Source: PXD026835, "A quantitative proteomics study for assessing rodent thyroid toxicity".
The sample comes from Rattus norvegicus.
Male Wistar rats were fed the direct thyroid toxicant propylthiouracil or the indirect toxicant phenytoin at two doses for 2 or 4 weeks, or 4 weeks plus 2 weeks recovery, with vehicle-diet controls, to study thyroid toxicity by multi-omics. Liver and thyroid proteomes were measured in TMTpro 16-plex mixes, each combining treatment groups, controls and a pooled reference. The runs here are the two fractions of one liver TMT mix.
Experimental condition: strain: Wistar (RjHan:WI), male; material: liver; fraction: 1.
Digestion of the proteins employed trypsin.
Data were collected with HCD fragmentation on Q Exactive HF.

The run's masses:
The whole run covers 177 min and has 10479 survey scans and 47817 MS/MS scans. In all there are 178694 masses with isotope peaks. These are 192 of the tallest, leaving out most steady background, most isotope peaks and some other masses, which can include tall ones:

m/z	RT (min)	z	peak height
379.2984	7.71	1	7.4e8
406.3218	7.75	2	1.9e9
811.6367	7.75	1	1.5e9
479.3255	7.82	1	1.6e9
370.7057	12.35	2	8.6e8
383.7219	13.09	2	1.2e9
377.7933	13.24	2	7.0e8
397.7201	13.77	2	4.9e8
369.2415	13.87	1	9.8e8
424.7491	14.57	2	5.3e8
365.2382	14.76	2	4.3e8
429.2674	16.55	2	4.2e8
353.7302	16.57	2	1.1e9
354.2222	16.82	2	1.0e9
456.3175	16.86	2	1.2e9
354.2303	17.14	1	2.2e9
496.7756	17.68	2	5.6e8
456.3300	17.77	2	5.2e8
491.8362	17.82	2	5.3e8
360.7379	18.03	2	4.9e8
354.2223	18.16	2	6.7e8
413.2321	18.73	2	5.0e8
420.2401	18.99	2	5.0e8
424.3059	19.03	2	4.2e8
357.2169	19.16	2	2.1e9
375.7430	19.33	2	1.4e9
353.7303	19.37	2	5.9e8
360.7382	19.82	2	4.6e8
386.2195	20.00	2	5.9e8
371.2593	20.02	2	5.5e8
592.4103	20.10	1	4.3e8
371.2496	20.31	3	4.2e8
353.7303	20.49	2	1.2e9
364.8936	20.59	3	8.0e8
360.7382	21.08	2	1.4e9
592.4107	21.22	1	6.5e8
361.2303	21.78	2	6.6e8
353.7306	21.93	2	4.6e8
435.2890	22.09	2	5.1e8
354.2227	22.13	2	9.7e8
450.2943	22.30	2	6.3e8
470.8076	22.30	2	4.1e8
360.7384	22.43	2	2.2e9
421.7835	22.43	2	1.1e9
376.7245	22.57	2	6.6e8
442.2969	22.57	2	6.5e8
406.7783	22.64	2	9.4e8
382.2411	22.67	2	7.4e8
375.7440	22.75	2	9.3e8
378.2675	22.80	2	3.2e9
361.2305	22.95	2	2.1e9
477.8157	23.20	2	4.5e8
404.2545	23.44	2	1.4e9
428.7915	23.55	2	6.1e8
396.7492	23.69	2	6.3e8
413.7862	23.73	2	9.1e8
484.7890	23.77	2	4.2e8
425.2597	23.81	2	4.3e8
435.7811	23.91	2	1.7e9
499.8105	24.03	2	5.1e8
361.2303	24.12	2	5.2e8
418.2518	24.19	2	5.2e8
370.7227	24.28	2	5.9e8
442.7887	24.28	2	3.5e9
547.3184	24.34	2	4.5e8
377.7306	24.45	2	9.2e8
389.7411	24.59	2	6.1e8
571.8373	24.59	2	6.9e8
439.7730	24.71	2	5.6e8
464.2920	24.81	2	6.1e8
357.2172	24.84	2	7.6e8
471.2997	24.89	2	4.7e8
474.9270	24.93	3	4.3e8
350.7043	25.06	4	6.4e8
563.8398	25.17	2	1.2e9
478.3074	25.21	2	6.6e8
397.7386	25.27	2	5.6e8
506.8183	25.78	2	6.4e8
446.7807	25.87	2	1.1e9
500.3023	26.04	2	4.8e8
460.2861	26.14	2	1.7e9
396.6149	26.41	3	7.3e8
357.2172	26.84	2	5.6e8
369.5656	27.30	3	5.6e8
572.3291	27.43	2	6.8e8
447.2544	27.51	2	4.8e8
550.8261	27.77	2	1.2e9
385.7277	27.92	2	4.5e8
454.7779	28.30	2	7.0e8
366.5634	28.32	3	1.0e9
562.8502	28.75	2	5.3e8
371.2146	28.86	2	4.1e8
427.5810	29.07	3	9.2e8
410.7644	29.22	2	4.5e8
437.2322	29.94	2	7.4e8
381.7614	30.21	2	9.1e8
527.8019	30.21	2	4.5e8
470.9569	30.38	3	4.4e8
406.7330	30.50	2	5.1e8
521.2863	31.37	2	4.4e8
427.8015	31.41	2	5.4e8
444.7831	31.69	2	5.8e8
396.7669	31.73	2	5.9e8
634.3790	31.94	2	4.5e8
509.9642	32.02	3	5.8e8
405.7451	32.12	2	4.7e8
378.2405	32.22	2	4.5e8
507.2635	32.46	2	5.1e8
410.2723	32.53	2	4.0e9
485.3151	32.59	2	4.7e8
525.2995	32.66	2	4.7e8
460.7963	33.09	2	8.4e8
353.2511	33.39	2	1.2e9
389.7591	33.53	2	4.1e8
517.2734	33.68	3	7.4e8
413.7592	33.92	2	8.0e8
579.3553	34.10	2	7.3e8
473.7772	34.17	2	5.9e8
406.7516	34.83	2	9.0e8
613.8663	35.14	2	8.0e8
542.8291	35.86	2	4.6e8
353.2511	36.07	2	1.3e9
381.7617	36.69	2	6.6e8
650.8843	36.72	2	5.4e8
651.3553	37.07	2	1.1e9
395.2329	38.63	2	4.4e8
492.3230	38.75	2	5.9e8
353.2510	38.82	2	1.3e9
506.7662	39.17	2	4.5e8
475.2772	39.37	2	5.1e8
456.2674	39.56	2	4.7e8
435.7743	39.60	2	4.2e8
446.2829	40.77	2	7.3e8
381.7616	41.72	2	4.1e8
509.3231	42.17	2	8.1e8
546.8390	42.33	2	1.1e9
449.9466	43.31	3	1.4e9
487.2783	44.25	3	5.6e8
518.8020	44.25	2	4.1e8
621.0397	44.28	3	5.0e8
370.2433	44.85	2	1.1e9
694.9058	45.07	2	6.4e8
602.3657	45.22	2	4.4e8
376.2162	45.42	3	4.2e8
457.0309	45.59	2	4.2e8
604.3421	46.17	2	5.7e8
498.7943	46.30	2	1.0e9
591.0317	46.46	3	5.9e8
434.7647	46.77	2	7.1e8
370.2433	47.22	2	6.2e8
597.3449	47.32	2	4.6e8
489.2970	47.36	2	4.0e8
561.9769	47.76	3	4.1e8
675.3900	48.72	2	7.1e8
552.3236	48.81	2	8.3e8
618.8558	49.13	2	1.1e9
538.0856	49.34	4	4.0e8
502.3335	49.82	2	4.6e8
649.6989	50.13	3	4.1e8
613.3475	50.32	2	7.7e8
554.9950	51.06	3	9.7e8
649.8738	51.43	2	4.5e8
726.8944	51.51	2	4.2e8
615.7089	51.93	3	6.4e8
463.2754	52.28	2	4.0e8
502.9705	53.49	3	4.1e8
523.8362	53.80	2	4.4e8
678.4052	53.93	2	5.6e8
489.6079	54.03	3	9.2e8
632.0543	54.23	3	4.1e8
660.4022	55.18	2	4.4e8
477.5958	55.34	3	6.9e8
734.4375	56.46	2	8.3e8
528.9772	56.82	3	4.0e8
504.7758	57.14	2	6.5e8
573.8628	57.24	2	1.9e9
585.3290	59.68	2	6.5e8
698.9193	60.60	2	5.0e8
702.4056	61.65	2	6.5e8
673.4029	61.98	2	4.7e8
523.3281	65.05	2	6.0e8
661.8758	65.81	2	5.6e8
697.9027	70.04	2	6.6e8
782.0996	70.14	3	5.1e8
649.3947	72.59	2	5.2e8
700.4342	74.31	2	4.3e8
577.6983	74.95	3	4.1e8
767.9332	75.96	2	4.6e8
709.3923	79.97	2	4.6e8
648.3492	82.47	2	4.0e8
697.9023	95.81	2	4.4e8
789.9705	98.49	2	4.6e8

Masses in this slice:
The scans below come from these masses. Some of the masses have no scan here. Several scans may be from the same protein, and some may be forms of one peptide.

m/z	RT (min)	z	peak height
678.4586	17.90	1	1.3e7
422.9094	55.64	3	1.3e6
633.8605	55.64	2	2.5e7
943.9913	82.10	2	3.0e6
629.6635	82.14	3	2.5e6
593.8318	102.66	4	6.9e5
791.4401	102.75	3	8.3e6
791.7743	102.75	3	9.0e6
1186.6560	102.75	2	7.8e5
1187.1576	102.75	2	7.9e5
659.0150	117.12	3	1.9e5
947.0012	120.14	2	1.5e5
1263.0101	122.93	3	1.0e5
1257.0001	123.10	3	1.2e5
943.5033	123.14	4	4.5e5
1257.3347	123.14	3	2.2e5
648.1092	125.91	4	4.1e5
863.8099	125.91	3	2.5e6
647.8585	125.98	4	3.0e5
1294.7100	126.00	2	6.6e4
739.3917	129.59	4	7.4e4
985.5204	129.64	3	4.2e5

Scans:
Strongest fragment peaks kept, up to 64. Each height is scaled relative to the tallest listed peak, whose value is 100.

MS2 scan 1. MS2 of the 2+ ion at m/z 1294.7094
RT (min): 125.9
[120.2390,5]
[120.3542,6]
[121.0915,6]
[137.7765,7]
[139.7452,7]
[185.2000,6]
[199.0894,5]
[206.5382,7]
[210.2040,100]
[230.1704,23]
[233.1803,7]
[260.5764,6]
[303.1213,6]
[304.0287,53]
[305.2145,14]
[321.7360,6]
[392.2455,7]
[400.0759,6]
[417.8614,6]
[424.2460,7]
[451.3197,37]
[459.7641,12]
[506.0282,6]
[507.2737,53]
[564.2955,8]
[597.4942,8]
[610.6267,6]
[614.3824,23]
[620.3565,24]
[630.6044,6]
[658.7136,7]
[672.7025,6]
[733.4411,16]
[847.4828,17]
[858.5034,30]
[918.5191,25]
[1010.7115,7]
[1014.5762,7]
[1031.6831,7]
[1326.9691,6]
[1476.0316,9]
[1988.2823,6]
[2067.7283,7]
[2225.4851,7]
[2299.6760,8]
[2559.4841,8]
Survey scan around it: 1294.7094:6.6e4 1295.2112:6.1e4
Match: (tmtpro)-SDLLNALEEVIDNPFYK(tmtpro) (confidence 0.99)
Labelled peaks:
whole tag 305.2145
b(1) 392.2455
y(1) 451.3197
b(2) 507.2737
y(2) 614.3824
b(3) 620.3565
b(4) 733.4411
b(5) 847.4828
y(4) 858.5034
b(6) 918.5191
b(7)-17 1014.5762

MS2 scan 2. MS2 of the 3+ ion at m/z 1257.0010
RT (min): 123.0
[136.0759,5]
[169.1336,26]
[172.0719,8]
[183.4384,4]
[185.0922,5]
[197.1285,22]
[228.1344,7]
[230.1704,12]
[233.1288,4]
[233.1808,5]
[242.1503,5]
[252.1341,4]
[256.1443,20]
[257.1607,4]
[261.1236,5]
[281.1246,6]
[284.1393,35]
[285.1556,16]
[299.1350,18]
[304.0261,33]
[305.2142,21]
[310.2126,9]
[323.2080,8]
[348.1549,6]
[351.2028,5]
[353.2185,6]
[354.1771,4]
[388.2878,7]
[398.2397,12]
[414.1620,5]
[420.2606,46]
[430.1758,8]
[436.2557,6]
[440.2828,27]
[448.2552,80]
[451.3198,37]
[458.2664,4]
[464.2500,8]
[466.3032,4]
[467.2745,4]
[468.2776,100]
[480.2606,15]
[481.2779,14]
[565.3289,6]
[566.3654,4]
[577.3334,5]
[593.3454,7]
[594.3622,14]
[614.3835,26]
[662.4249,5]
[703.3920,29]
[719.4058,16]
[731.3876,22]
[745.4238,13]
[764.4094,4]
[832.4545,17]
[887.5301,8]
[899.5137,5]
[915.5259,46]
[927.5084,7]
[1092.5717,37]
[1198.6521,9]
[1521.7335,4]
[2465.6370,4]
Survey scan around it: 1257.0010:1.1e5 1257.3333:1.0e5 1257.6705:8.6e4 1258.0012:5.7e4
Match: (tmtpro)-YPPGPVPWPVLGNLLQVDPSNMPYSMYK(tmtpro) picked at isotope +1 (confidence 0.90)
Labelled peaks:
Y immonium 136.0759
int(PPG) 252.1341
int(PSN-18) 281.1246
int(LGN) 285.1556
int(PSN) 299.1350
whole tag 305.2142
int(PVL) 310.2126
int(PYS) 348.1549
int(PGPV) 351.2028
int(LGNL) 398.2397
int(DPSN) 414.1620
int(PSNM) 430.1758
a(1) 440.2828
int(PPGPV) 448.2552
y(1) 451.3198
b(1) 468.2776
int(PVPW) 480.2606
int(PVLGN) 481.2779
b(2) 565.3289
int(PWPVL) 593.3454
int(PVLGNL) 594.3622
y(2) 614.3835
b(4) 719.4058
y(3) 745.4238
y(4) 832.4545
a(6) 887.5301
b(6) 915.5259
y(6) 1092.5717
b(8) 1198.6521
y(10) 1521.7335

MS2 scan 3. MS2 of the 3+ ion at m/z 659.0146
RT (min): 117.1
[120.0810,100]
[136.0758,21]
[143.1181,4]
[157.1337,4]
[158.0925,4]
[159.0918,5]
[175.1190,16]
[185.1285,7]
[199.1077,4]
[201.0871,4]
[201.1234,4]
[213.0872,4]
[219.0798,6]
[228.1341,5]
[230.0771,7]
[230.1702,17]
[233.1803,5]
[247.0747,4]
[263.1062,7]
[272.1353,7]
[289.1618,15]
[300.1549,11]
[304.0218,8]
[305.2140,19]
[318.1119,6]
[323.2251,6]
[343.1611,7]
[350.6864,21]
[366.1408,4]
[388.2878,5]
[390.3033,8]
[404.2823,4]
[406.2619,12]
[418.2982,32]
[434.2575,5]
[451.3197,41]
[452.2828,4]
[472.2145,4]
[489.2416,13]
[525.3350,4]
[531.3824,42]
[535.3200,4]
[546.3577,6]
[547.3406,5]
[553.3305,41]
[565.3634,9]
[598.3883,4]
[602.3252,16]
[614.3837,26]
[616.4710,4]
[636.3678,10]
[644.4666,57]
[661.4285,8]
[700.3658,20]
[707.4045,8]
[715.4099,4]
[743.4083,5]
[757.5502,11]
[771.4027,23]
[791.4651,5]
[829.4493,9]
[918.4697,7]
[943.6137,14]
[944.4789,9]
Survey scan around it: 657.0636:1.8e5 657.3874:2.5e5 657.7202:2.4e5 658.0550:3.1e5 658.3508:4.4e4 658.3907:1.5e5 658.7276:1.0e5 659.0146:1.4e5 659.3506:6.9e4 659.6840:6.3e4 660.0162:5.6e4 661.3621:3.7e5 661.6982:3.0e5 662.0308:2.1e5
Match: (tmtpro)-TFM(ox)AFLDNLLAENR (confidence 0.99)
Labelled peaks:
F immonium 120.0810
y(1)-17 158.0925
y(1) 175.1190
y(2)-17 272.1353
y(2) 289.1618
whole tag 305.2140
int(LDN) 343.1611
b(1) 406.2619
y(4)-17 472.2145
y(4) 489.2416
a(2) 525.3350
b(2)-18 535.3200
b(2) 553.3305
y(5) 602.3252
b(3)-64 636.3678
b(3) 700.3658
b(4)-64 707.4045
y(6) 715.4099
a(4) 743.4083
b(4) 771.4027
y(7) 829.4493
b(5) 918.4697
y(8) 944.4789

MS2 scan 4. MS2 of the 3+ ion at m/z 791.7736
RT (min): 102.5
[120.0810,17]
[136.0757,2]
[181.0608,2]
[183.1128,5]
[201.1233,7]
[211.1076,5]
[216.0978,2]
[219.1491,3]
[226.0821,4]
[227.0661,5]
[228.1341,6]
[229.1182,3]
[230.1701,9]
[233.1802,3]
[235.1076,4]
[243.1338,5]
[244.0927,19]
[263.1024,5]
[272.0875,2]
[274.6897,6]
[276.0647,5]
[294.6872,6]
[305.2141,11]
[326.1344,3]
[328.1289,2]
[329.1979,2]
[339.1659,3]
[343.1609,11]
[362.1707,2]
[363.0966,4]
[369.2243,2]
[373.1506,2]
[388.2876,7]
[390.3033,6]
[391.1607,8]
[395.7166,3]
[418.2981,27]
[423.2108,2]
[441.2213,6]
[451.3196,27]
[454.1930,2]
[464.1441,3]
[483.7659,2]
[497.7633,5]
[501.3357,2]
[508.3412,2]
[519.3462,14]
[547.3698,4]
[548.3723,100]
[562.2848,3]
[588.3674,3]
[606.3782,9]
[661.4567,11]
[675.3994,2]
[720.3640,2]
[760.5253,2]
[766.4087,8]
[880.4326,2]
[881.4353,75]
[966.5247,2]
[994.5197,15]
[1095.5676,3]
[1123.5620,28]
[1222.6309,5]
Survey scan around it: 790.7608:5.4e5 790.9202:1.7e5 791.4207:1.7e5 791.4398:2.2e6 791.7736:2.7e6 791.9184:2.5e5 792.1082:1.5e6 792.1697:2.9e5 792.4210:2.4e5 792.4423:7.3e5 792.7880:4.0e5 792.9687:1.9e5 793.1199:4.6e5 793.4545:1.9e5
Match: (tmtpro)-ITSC(cam)DIEVQDFVIPK(tmtpro) picked at isotope +1 (confidence 0.99)
Labelled peaks:
F immonium 120.0810
int(DI-28) 201.1233
int(QD-28) 216.0978
int(VQ) 228.1341
int(DI) 229.1182
int(DF-28) 235.1076
int(IE) 243.1338
int(QD) 244.0927
int(DF) 263.1024
y(2)^2+ 274.6897
int(C(cam)D) 276.0647
whole tag 305.2141
int(VQD) 343.1609
int(DFV) 362.1707
int(SC(cam)D) 363.0966
a(1) 390.3033
int(QDF) 391.1607
b(1) 418.2981
y(1) 451.3196
int(TSC(cam)D) 464.1441
b(2)-18 501.3357
b(2) 519.3462
y(2) 548.3723
b(3)-18 588.3674
b(3) 606.3782
y(3) 661.4567
y(4) 760.5253
b(4) 766.4087
b(5) 881.4353
a(6) 966.5247
b(6) 994.5197
a(7) 1095.5676
b(7) 1123.5620
b(8) 1222.6309

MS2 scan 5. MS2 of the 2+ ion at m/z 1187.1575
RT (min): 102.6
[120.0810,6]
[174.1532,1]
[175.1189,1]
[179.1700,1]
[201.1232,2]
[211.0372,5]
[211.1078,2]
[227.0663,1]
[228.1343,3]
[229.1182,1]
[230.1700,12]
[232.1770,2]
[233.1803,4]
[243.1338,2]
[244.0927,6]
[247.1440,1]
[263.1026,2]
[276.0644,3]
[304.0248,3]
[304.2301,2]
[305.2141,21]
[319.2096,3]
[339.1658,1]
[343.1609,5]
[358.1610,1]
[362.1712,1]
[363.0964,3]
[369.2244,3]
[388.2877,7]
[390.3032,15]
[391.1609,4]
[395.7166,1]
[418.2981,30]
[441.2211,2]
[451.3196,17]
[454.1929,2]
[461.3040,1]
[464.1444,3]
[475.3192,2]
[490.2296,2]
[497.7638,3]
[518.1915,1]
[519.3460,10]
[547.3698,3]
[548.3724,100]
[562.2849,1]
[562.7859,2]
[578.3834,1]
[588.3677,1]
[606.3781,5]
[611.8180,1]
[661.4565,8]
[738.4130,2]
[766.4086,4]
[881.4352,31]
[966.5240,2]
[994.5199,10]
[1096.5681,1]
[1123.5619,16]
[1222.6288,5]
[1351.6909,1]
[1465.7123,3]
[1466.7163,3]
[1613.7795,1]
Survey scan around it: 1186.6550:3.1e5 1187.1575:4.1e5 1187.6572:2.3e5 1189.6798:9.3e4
Match: (tmtpro)-ITSC(cam)DIEVQDFVIPK(tmtpro) picked at isotope +1 (confidence 0.99)
Labelled peaks:
F immonium 120.0810
int(DI-28) 201.1232
int(VQ) 228.1343
int(DI) 229.1182
int(IE) 243.1338
int(QD) 244.0927
int(FV) 247.1440
int(DF) 263.1026
int(C(cam)D) 276.0644
whole tag 305.2141
int(VQD) 343.1609
int(DIE) 358.1610
int(DFV) 362.1712
int(SC(cam)D) 363.0964
a(1) 390.3032
int(QDF) 391.1609
b(1) 418.2981
y(1) 451.3196
int(TSC(cam)D) 464.1444
int(VQDF) 490.2296
int(C(cam)DIE) 518.1915
b(2) 519.3460
y(2) 548.3724
a(3) 578.3834
b(3)-18 588.3677
b(3) 606.3781
y(3) 661.4565
a(4) 738.4130
b(4) 766.4086
b(5) 881.4352
a(6) 966.5240
b(6) 994.5199
b(7) 1123.5619
b(8) 1222.6288
b(10) 1465.7123
b(10) 13C 1466.7163

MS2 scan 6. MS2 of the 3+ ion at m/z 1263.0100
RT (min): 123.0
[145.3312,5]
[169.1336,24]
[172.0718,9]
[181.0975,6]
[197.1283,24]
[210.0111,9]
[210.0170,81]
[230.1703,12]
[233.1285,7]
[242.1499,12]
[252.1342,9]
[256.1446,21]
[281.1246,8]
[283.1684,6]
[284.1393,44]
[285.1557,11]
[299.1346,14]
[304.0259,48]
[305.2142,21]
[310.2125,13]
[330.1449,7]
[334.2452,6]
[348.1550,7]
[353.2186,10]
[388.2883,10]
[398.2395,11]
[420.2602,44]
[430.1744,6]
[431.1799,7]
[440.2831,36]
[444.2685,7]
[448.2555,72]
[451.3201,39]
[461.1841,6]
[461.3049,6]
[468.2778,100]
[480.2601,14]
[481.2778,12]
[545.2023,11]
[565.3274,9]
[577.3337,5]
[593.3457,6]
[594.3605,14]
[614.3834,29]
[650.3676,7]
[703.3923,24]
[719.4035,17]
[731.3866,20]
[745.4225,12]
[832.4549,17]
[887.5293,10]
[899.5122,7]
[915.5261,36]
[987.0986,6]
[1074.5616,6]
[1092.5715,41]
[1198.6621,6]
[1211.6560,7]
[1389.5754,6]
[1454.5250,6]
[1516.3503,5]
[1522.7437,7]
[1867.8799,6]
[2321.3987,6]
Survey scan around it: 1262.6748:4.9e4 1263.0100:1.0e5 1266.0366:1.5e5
Match: (tmtpro)-YPPGPVPWPVLGNLLQVDPSNM(ox)PYSMYK(tmtpro) picked at isotope +3 (confidence 0.80)
Labelled peaks:
int(PPG) 252.1342
int(PSN-18) 281.1246
int(LGN) 285.1557
int(PSN) 299.1346
whole tag 305.2142
int(PVL) 310.2125
int(PYS-18) 330.1449
int(PYS) 348.1550
int(LGNL) 398.2395
a(1) 440.2831
int(PPGPV) 448.2555
y(1) 451.3201
b(1) 468.2778
int(PVPW) 480.2601
int(PVLGN) 481.2778
int(YSMY) 545.2023
b(2) 565.3274
int(PWPVL) 593.3457
int(PVLGNL) 594.3605
y(2) 614.3834
int(PWPVLG) 650.3676
b(4) 719.4035
y(3) 745.4225
y(4) 832.4549
a(6) 887.5293
b(6) 915.5261
y(6)-18 1074.5616
y(6) 1092.5715
b(8) 1198.6621

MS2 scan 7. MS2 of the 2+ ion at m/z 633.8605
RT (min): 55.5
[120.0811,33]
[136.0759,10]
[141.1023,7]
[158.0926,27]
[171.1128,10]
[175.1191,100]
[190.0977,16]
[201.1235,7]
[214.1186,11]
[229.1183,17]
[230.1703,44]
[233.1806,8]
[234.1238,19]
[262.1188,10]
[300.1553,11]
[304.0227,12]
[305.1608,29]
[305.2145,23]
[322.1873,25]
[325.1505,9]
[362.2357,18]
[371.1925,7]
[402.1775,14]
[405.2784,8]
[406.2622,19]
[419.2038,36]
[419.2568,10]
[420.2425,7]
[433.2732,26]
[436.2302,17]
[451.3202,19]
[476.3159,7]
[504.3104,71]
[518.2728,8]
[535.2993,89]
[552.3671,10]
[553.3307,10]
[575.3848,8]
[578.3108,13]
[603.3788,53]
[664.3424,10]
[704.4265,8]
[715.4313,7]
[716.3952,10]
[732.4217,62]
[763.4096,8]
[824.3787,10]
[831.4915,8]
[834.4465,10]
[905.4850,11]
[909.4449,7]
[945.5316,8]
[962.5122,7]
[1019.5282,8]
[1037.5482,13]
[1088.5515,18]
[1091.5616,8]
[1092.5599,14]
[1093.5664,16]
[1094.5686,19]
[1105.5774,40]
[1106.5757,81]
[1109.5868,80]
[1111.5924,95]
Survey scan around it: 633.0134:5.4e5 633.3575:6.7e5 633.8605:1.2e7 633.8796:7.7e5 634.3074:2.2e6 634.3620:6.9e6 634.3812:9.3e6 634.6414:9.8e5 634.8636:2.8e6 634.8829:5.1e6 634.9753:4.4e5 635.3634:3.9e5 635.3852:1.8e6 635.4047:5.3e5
Match: (tmtpro)-GAAVEVNFR (confidence 0.99)
Labelled peaks:
F immonium 120.0811
y(1)-17 158.0926
int(AV) 171.1128
y(1) 175.1191
int(VE-28) 201.1235
int(VN) 214.1186
int(VE) 229.1183
int(NF-28) 234.1238
int(NF) 262.1188
int(AVE) 300.1553
y(2)-17 305.1608
whole tag 305.2145
y(2) 322.1873
b(1) 362.2357
int(AAVE) 371.1925
a(2) 405.2784
y(3)-17 419.2038
b(2) 433.2732
y(3) 436.2302
a(3) 476.3159
b(3) 504.3104
y(4)-17 518.2728
y(4) 535.2993
a(4) 575.3848
b(4) 603.3788
y(5) 664.3424
a(5) 704.4265
b(5) 732.4217
y(6) 763.4096
b(6) 831.4915
y(7) 834.4465
y(8) 905.4850
b(7) 945.5316

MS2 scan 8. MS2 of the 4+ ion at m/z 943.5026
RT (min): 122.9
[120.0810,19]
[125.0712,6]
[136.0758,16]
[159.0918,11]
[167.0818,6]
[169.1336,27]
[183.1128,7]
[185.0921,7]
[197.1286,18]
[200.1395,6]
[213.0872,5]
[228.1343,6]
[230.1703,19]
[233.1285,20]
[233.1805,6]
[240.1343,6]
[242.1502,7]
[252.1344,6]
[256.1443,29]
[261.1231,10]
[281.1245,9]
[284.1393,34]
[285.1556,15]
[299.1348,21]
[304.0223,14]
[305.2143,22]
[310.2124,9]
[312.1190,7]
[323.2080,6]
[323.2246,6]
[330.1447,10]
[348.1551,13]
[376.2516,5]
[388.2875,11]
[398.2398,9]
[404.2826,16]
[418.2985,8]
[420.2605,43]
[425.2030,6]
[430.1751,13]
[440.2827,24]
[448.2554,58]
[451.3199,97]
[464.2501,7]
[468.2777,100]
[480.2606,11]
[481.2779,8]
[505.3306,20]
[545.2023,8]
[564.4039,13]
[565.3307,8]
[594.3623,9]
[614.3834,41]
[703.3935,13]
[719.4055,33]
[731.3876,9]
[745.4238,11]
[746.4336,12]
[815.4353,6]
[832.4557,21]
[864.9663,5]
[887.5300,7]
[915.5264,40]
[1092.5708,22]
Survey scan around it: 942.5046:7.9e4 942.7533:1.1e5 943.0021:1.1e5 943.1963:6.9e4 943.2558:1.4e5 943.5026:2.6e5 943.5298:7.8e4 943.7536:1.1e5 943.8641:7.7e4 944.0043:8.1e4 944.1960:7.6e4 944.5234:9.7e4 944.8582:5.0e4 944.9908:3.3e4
Match: (tmtpro)-YPPGPVPWPVLGNLLQVDPSNMPYSMYK(tmtpro) picked at isotope +3 (confidence 0.75); or (tmtpro)-YPPGPVPWPVLGN(deam)LLQVDPSNMPYSMYK(tmtpro) picked at isotope +2 (confidence 0.05); or (tmtpro)-YPPGPVPWPVLGNLLQVDPSN(deam)MPYSMYK(tmtpro) picked at isotope +2 (confidence 0.05)
Labelled peaks, taking the likeliest candidate:
Y immonium 136.0758
W immonium 159.0918
int(PPG) 252.1344
int(PSN-18) 281.1245
int(LGN) 285.1556
int(PSN) 299.1348
whole tag 305.2143
int(PVL) 310.2124
int(PYS-18) 330.1447
int(PYS) 348.1551
int(LGNL) 398.2398
int(PSNM) 430.1751
a(1) 440.2827
int(PPGPV) 448.2554
y(1) 451.3199
b(1) 468.2777
int(PVPW) 480.2606
int(PVLGN) 481.2779
int(YSMY) 545.2023
b(2) 565.3307
int(PVLGNL) 594.3623
y(2) 614.3834
b(4) 719.4055
y(3) 745.4238
y(3) 13C 746.4336
y(4)-17 815.4353
y(4) 832.4557
a(6) 887.5300
b(6) 915.5264
y(6) 1092.5708

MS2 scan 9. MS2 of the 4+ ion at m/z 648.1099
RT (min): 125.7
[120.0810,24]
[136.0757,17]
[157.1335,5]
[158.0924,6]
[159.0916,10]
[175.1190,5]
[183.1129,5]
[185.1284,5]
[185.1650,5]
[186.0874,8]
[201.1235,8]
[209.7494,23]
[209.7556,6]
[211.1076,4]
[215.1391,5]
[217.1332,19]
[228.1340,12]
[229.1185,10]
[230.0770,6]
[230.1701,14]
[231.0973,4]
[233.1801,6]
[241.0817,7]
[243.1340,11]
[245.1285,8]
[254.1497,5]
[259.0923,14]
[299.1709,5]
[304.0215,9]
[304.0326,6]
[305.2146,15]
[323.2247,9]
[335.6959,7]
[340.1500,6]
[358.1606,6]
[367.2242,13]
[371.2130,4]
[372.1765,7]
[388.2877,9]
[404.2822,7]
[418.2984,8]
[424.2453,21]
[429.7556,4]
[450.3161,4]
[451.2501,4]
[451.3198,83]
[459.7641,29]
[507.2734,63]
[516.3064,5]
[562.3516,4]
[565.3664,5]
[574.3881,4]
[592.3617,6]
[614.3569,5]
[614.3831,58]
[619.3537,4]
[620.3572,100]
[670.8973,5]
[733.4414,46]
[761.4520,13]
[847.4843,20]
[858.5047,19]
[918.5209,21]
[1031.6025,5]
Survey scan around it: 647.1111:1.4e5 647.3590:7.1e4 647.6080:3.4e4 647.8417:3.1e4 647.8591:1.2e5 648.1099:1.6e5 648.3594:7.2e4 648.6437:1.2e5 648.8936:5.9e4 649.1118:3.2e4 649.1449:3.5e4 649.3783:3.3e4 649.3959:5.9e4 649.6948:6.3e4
Match: (tmtpro)-SDLLNALEEVIDNPFYK(tmtpro) picked at isotope +1 (confidence 0.99)
Labelled peaks:
F immonium 120.0810
Y immonium 136.0757
int(AL-28) 157.1335
int(NA-28) 158.0924
int(AL) 185.1284
int(NA) 186.0874
int(DL-28) 201.1235
int(LE-28) 215.1391
int(PF-28) 217.1332
int(LN) 228.1340
int(DL) 229.1185
int(DN) 230.0770
int(EE-28) 231.0973
int(EE-18) 241.0817
int(LE) 243.1340
int(PF) 245.1285
int(EE) 259.0923
int(LNA) 299.1709
whole tag 305.2146
int(EEV-18) 340.1500
int(EEV) 358.1606
int(LEE) 372.1765
y(4)^2+ 429.7556
y(1) 451.3198
b(2) 507.2734
a(3) 592.3617
y(2) 614.3831
b(3) 620.3572
b(4) 733.4414
y(3) 761.4520
b(5) 847.4843
y(4) 858.5047
b(6) 918.5209
b(7) 1031.6025

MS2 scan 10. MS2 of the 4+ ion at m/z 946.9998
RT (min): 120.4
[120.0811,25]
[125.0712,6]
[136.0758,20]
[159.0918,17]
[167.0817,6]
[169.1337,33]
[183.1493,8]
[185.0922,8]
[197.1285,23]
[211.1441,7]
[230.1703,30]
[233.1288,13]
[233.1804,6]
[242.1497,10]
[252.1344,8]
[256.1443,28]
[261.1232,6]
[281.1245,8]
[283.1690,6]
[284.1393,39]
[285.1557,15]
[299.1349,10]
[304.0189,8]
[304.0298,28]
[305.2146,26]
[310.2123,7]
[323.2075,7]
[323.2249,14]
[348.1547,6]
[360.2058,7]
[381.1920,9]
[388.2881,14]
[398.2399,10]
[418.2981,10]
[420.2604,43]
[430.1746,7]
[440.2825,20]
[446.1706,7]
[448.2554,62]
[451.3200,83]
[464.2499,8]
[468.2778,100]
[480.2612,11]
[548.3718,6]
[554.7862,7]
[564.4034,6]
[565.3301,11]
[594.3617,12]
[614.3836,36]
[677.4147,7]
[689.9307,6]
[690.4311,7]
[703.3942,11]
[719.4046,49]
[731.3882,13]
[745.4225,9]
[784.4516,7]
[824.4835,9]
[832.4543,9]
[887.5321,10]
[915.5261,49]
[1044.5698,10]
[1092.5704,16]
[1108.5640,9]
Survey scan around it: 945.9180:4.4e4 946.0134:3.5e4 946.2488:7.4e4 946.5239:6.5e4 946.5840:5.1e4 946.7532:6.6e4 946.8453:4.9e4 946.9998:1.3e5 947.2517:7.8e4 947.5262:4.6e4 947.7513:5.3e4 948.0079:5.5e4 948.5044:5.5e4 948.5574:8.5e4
Match: (tmtpro)-YPPGPVPWPVLGNLLQVDPSNM(ox)PYSMYK(tmtpro) picked at isotope +1 (confidence 0.85)
Labelled peaks:
Y immonium 136.0758
W immonium 159.0918
int(PPG) 252.1344
int(PSN-18) 281.1245
int(LGN) 285.1557
int(PSN) 299.1349
whole tag 305.2146
int(PVL) 310.2123
int(PYS) 348.1547
int(PWP) 381.1920
int(LGNL) 398.2399
a(1) 440.2825
int(PSNM(ox)) 446.1706
int(PPGPV) 448.2554
y(1) 451.3200
b(1) 468.2778
int(PVPW) 480.2612
b(2) 565.3301
int(PVLGNL) 594.3617
y(2) 614.3836
b(4) 719.4046
y(3) 745.4225
y(4) 832.4543
a(6) 887.5321
b(6) 915.5261
y(6) 1092.5704

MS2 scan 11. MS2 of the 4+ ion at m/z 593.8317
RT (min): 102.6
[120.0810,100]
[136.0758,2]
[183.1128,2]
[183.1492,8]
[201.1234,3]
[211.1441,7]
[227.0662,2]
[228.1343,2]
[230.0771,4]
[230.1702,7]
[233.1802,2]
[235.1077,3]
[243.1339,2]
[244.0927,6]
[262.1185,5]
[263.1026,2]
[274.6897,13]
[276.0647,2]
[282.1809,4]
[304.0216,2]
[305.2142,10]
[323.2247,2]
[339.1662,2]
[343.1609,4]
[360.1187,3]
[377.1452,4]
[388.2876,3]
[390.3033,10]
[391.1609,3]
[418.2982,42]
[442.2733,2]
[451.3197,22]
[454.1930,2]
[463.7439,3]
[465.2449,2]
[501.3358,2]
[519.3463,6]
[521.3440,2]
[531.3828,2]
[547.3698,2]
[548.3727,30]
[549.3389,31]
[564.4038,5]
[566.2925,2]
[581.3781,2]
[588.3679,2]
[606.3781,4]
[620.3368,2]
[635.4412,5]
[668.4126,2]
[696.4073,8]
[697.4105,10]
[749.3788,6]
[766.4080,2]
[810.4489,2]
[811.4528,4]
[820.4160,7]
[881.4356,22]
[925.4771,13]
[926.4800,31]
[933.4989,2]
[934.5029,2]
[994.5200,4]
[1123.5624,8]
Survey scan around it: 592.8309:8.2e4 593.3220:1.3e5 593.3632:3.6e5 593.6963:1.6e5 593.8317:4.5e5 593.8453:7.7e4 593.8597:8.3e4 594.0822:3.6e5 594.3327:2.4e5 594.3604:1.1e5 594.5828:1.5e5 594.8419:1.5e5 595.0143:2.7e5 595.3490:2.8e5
Match: (tmtpro)-ITSC(cam)DIEVQDFVIPK(tmtpro) (confidence 0.99)
Labelled peaks:
F immonium 120.0810
int(IP-28) 183.1492
int(IP) 211.1441
int(VQ) 228.1343
int(DF-28) 235.1077
int(IE) 243.1339
int(QD) 244.0927
int(DF) 263.1026
y(2)^2+ 274.6897
int(C(cam)D) 276.0647
whole tag 305.2142
int(VQD) 343.1609
a(1) 390.3033
int(QDF) 391.1609
b(1) 418.2982
y(1) 451.3197
b(2)-18 501.3358
b(2) 519.3463
y(2) 548.3727
b(3)-18 588.3679
b(3) 606.3781
b(4) 766.4080
b(5) 881.4356
b(6) 994.5200
b(7) 1123.5624

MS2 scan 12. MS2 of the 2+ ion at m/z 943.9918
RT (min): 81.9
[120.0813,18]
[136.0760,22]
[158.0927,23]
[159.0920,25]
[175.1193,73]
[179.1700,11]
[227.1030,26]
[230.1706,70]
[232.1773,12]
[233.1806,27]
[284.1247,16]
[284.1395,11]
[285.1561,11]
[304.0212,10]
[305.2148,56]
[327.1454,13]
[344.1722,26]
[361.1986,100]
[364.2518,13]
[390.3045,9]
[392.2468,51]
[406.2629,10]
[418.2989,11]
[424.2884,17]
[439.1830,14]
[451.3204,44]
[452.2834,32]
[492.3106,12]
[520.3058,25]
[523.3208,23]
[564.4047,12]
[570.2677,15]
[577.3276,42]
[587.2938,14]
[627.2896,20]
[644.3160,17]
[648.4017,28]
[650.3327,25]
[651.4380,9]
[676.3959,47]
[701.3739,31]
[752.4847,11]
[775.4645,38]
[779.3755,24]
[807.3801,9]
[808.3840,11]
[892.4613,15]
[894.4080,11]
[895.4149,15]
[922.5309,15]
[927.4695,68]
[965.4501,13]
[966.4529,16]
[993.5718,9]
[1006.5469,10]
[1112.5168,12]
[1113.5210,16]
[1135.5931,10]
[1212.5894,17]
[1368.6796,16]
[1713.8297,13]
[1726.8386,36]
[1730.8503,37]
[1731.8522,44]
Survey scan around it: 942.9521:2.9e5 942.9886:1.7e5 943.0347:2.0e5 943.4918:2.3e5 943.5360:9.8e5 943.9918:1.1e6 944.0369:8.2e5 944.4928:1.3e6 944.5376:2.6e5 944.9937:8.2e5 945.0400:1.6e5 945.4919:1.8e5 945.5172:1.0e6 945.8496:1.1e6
Match: (tmtpro)-SQGVVFASYGPEWR (confidence 0.99)
Labelled peaks:
F immonium 120.0813
Y immonium 136.0760
y(1)-17 158.0927
W immonium 159.0920
y(1) 175.1193
int(PE) 227.1030
int(GPE) 284.1247
int(QGV) 285.1561
whole tag 305.2148
y(2)-17 344.1722
y(2) 361.1986
a(1) 364.2518
b(1) 392.2468
a(2) 492.3106
b(2) 520.3058
y(4)-17 570.2677
b(3) 577.3276
y(4) 587.2938
y(5)-17 627.2896
y(5) 644.3160
a(4) 648.4017
b(4) 676.3959
b(5) 775.4645
y(6) 807.3801
y(7) 894.4080
b(6) 922.5309
y(8) 965.4501
b(7) 993.5718
y(9) 1112.5168
y(9) 13C 1113.5210
Probably co-isolated: (tmtpro)-TEDELLETSLK(tmtpro) (2+), giving y(1) 451.3204, y(2) 564.4047, b(3) 650.3327, y(3) 651.4380, y(4) 752.4847, b(4) 779.3755, b(5) 892.4613

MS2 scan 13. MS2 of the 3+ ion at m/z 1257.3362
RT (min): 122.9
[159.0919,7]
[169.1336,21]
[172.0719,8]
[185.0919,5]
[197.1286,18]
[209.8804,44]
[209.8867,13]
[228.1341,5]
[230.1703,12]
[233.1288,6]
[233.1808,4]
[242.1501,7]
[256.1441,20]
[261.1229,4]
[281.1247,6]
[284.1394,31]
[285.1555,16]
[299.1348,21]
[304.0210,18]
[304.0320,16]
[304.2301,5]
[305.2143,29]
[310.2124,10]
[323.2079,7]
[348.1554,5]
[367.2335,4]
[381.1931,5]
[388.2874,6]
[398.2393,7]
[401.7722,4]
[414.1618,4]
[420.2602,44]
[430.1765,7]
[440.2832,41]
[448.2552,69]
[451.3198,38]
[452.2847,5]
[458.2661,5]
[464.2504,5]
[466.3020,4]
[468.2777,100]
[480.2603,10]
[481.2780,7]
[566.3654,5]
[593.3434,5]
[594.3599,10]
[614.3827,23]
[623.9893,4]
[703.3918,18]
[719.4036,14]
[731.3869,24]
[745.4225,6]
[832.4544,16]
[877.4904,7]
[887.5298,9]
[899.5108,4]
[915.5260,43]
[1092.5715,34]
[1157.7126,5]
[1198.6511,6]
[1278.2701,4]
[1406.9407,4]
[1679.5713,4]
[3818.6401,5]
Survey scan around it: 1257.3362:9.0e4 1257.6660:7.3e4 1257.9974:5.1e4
Match: (tmtpro)-YPPGPVPWPVLGNLLQVDPSNMPYSMYK(tmtpro) picked at isotope +2 (confidence 0.90)
Labelled peaks:
W immonium 159.0919
int(PSN-18) 281.1247
int(LGN) 285.1555
int(PSN) 299.1348
whole tag 305.2143
int(PVL) 310.2124
int(PYS) 348.1554
int(PVLG) 367.2335
int(PWP) 381.1931
int(LGNL) 398.2393
int(DPSN) 414.1618
int(PSNM) 430.1765
a(1) 440.2832
int(PPGPV) 448.2552
y(1) 451.3198
b(1) 468.2777
int(PVPW) 480.2603
int(PVLGN) 481.2780
int(PWPVL) 593.3434
int(PVLGNL) 594.3599
y(2) 614.3827
b(4) 719.4036
y(3) 745.4225
y(4) 832.4544
a(6) 887.5298
b(6) 915.5260
y(6) 1092.5715
b(8) 1198.6511

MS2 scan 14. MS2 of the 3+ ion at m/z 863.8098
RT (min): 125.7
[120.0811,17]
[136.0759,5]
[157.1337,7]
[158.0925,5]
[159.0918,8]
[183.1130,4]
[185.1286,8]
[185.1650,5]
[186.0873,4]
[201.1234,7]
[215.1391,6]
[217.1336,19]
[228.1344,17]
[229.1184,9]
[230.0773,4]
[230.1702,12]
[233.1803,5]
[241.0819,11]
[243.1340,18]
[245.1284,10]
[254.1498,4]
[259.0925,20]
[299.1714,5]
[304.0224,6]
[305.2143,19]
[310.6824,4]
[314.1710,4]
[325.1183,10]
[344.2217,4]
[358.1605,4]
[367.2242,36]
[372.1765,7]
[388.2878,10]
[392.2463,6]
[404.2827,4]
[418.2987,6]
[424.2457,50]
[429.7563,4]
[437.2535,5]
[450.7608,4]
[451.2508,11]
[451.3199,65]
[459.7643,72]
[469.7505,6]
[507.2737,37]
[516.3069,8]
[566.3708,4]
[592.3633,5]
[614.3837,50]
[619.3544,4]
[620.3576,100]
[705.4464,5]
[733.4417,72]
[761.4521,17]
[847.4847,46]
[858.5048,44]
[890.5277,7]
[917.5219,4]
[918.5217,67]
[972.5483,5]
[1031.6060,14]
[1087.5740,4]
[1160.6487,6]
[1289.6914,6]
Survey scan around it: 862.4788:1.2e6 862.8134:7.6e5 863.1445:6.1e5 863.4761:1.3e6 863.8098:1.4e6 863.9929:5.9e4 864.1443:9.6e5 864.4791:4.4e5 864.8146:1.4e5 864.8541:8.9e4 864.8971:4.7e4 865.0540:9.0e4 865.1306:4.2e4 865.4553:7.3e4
Match: (tmtpro)-SDLLNALEEVIDNPFYK(tmtpro) picked at isotope +1 (confidence 0.99)
Labelled peaks:
F immonium 120.0811
Y immonium 136.0759
int(AL-28) 157.1337
int(NA-28) 158.0925
int(AL) 185.1286
int(NA) 186.0873
int(DL-28) 201.1234
int(LE-28) 215.1391
int(PF-28) 217.1336
int(LN) 228.1344
int(DL) 229.1184
int(DN) 230.0773
int(EE-18) 241.0819
int(LE) 243.1340
int(PF) 245.1284
int(EE) 259.0925
int(LNA) 299.1714
whole tag 305.2143
int(ALE) 314.1710
int(EEV) 358.1605
int(LEE) 372.1765
b(1) 392.2463
y(4)^2+ 429.7563
y(1) 451.3199
b(2) 507.2737
a(3) 592.3633
y(2) 614.3837
b(3) 620.3576
a(4) 705.4464
b(4) 733.4417
y(3) 761.4521
b(5) 847.4847
y(4) 858.5048
a(6) 890.5277
b(6) 918.5217
y(5) 972.5483
b(7) 1031.6060
y(6) 1087.5740
b(8) 1160.6487
b(9) 1289.6914

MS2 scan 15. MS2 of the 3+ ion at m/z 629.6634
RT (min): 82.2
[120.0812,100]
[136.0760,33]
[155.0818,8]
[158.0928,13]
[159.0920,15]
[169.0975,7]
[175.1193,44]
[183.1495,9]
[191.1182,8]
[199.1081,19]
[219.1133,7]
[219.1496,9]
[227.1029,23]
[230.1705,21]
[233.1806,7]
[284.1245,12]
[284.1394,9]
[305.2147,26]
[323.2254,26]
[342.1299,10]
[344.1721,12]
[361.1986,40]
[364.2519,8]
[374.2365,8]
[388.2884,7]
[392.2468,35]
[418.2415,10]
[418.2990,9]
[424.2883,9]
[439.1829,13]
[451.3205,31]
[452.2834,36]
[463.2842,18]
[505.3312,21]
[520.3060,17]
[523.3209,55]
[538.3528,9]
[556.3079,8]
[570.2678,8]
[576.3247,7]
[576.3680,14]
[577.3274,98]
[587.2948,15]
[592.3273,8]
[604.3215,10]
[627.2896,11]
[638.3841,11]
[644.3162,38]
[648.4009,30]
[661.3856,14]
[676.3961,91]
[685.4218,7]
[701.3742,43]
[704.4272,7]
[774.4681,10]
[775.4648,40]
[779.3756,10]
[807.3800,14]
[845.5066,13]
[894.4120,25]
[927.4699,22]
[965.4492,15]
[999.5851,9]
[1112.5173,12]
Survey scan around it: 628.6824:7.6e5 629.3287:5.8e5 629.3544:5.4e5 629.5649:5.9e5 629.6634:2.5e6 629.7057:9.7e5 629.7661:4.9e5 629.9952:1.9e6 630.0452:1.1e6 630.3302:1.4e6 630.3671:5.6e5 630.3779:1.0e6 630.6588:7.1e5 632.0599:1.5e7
The same neutral mass as scan 12, in a different charge state and at about the same time. Recurring here: that scan's y(1), y(2), y(4), y(5), y(6), y(7), y(8) and y(9).
Match: (tmtpro)-SQGVVFASYGPEWR (confidence 0.99)
Labelled peaks:
F immonium 120.0812
Y immonium 136.0760
int(GP) 155.0818
y(1)-17 158.0928
W immonium 159.0920
y(1) 175.1193
int(FA-28) 191.1182
int(PE-28) 199.1081
int(FA) 219.1133
int(PE) 227.1029
int(GPE) 284.1245
whole tag 305.2147
y(2)-17 344.1721
y(2) 361.1986
a(1) 364.2519
b(1) 392.2468
b(2) 520.3060
y(4)-17 570.2678
b(3) 577.3274
y(4) 587.2948
y(5)-17 627.2896
y(5) 644.3162
a(4) 648.4009
b(4) 676.3961
b(5) 775.4648
y(6) 807.3800
y(7) 894.4120
y(8) 965.4492
y(9) 1112.5173

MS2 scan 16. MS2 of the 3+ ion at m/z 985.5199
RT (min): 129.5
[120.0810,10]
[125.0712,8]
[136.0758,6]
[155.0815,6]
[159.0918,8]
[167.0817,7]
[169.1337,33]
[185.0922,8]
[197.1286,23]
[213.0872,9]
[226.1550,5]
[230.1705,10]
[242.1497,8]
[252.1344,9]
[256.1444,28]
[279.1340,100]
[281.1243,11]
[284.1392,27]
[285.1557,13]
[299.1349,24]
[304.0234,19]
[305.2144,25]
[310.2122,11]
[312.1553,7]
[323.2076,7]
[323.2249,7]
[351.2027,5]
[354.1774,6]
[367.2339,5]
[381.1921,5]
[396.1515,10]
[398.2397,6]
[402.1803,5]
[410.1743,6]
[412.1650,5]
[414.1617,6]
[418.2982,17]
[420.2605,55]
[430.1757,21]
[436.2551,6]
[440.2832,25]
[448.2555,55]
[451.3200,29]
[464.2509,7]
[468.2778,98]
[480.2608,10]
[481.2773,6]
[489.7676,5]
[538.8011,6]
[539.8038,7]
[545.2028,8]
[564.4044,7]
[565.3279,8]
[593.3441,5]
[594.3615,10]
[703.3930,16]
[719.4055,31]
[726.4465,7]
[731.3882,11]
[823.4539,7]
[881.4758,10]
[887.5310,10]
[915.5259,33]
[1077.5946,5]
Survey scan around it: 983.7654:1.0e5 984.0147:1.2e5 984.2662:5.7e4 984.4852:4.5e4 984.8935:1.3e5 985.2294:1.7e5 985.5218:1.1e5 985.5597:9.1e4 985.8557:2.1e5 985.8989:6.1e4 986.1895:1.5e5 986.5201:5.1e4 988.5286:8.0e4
Match: (tmtpro)-YPPGPVPWPVLGNLLQVDPSNMPY (confidence 0.85)
Labelled peaks:
Y immonium 136.0758
W immonium 159.0918
int(PPG) 252.1344
y(2) 279.1340
int(PSN-18) 281.1243
int(LGN) 285.1557
int(PSN) 299.1349
whole tag 305.2144
int(PVL) 310.2122
int(VDP) 312.1553
int(PGPV) 351.2027
int(PVLG) 367.2339
int(PWP) 381.1921
int(LGNL) 398.2397
y(3) 410.1743
int(DPSN) 414.1617
int(PSNM) 430.1757
a(1) 440.2832
int(PPGPV) 448.2555
b(1) 468.2778
int(PVPW) 480.2608
int(PVLGN) 481.2773
b(2) 565.3279
int(PWPVL) 593.3441
int(PVLGNL) 594.3615
b(4) 719.4055
a(6) 887.5310
b(6) 915.5259

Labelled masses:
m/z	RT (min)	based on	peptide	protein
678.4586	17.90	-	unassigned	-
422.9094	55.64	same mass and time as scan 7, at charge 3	(tmtpro)-GAAVEVNFR	Ugt2b15
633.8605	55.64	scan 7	(tmtpro)-GAAVEVNFR	Ugt2b15
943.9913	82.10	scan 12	(tmtpro)-SQGVVFASYGPEWR	Cyp2d10
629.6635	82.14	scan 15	(tmtpro)-SQGVVFASYGPEWR	Cyp2d10
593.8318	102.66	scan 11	(tmtpro)-ITSC(cam)DIEVQDFVIPK(tmtpro)	Cyp2d10
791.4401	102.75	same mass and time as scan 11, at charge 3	(tmtpro)-ITSC(cam)DIEVQDFVIPK(tmtpro)	Cyp2d10
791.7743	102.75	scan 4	(tmtpro)-ITSC(cam)DIEVQDFVIPK(tmtpro) picked at isotope +1	Cyp2d10
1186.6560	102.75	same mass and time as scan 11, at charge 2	(tmtpro)-ITSC(cam)DIEVQDFVIPK(tmtpro)	Cyp2d10
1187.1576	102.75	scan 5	(tmtpro)-ITSC(cam)DIEVQDFVIPK(tmtpro) picked at isotope +1	Cyp2d10
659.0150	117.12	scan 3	(tmtpro)-TFM(ox)AFLDNLLAENR	Cyp2d10
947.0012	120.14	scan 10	(tmtpro)-YPPGPVPWPVLGNLLQVDPSNM(ox)PYSMYK(tmtpro) picked at isotope +1	Cyp2d10
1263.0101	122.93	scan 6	(tmtpro)-YPPGPVPWPVLGNLLQVDPSNM(ox)PYSMYK(tmtpro) picked at isotope +3 (uncertain)	Cyp2d10, if the peptide is right
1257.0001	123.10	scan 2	(tmtpro)-YPPGPVPWPVLGNLLQVDPSNMPYSMYK(tmtpro) picked at isotope +1	Cyp2d10
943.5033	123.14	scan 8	(tmtpro)-YPPGPVPWPVLGNLLQVDPSNMPYSMYK(tmtpro) picked at isotope +3 (uncertain)	Cyp2d10
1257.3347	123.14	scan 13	(tmtpro)-YPPGPVPWPVLGNLLQVDPSNMPYSMYK(tmtpro) picked at isotope +2	Cyp2d10
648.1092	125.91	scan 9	(tmtpro)-SDLLNALEEVIDNPFYK(tmtpro) picked at isotope +1	Ugt2b15
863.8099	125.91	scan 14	(tmtpro)-SDLLNALEEVIDNPFYK(tmtpro) picked at isotope +1	Ugt2b15
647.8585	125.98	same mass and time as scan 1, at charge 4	(tmtpro)-SDLLNALEEVIDNPFYK(tmtpro)	Ugt2b15
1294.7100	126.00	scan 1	(tmtpro)-SDLLNALEEVIDNPFYK(tmtpro)	Ugt2b15
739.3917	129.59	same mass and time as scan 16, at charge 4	(tmtpro)-YPPGPVPWPVLGNLLQVDPSNMPY	Cyp2d10
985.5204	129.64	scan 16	(tmtpro)-YPPGPVPWPVLGNLLQVDPSNMPY	Cyp2d10

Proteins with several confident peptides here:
- Scans 1, 7, 9 and 14: 2 peptides of UDP-glucuronosyltransferase 2B15 (Ugt2b15, P36511). These scans cover residues 411-419 and 424-440 of its 530 residues.
- Scans 2, 3, 4, 5, 8, 10, 11, 12, 13, 15 and 16: 5 peptides of Cytochrome P450 2D10 (Cyp2d10, P12939). These scans cover residues 36-63, 119-132, 249-262 and 380-394 of its 504 residues. Scan 6 may belong here too.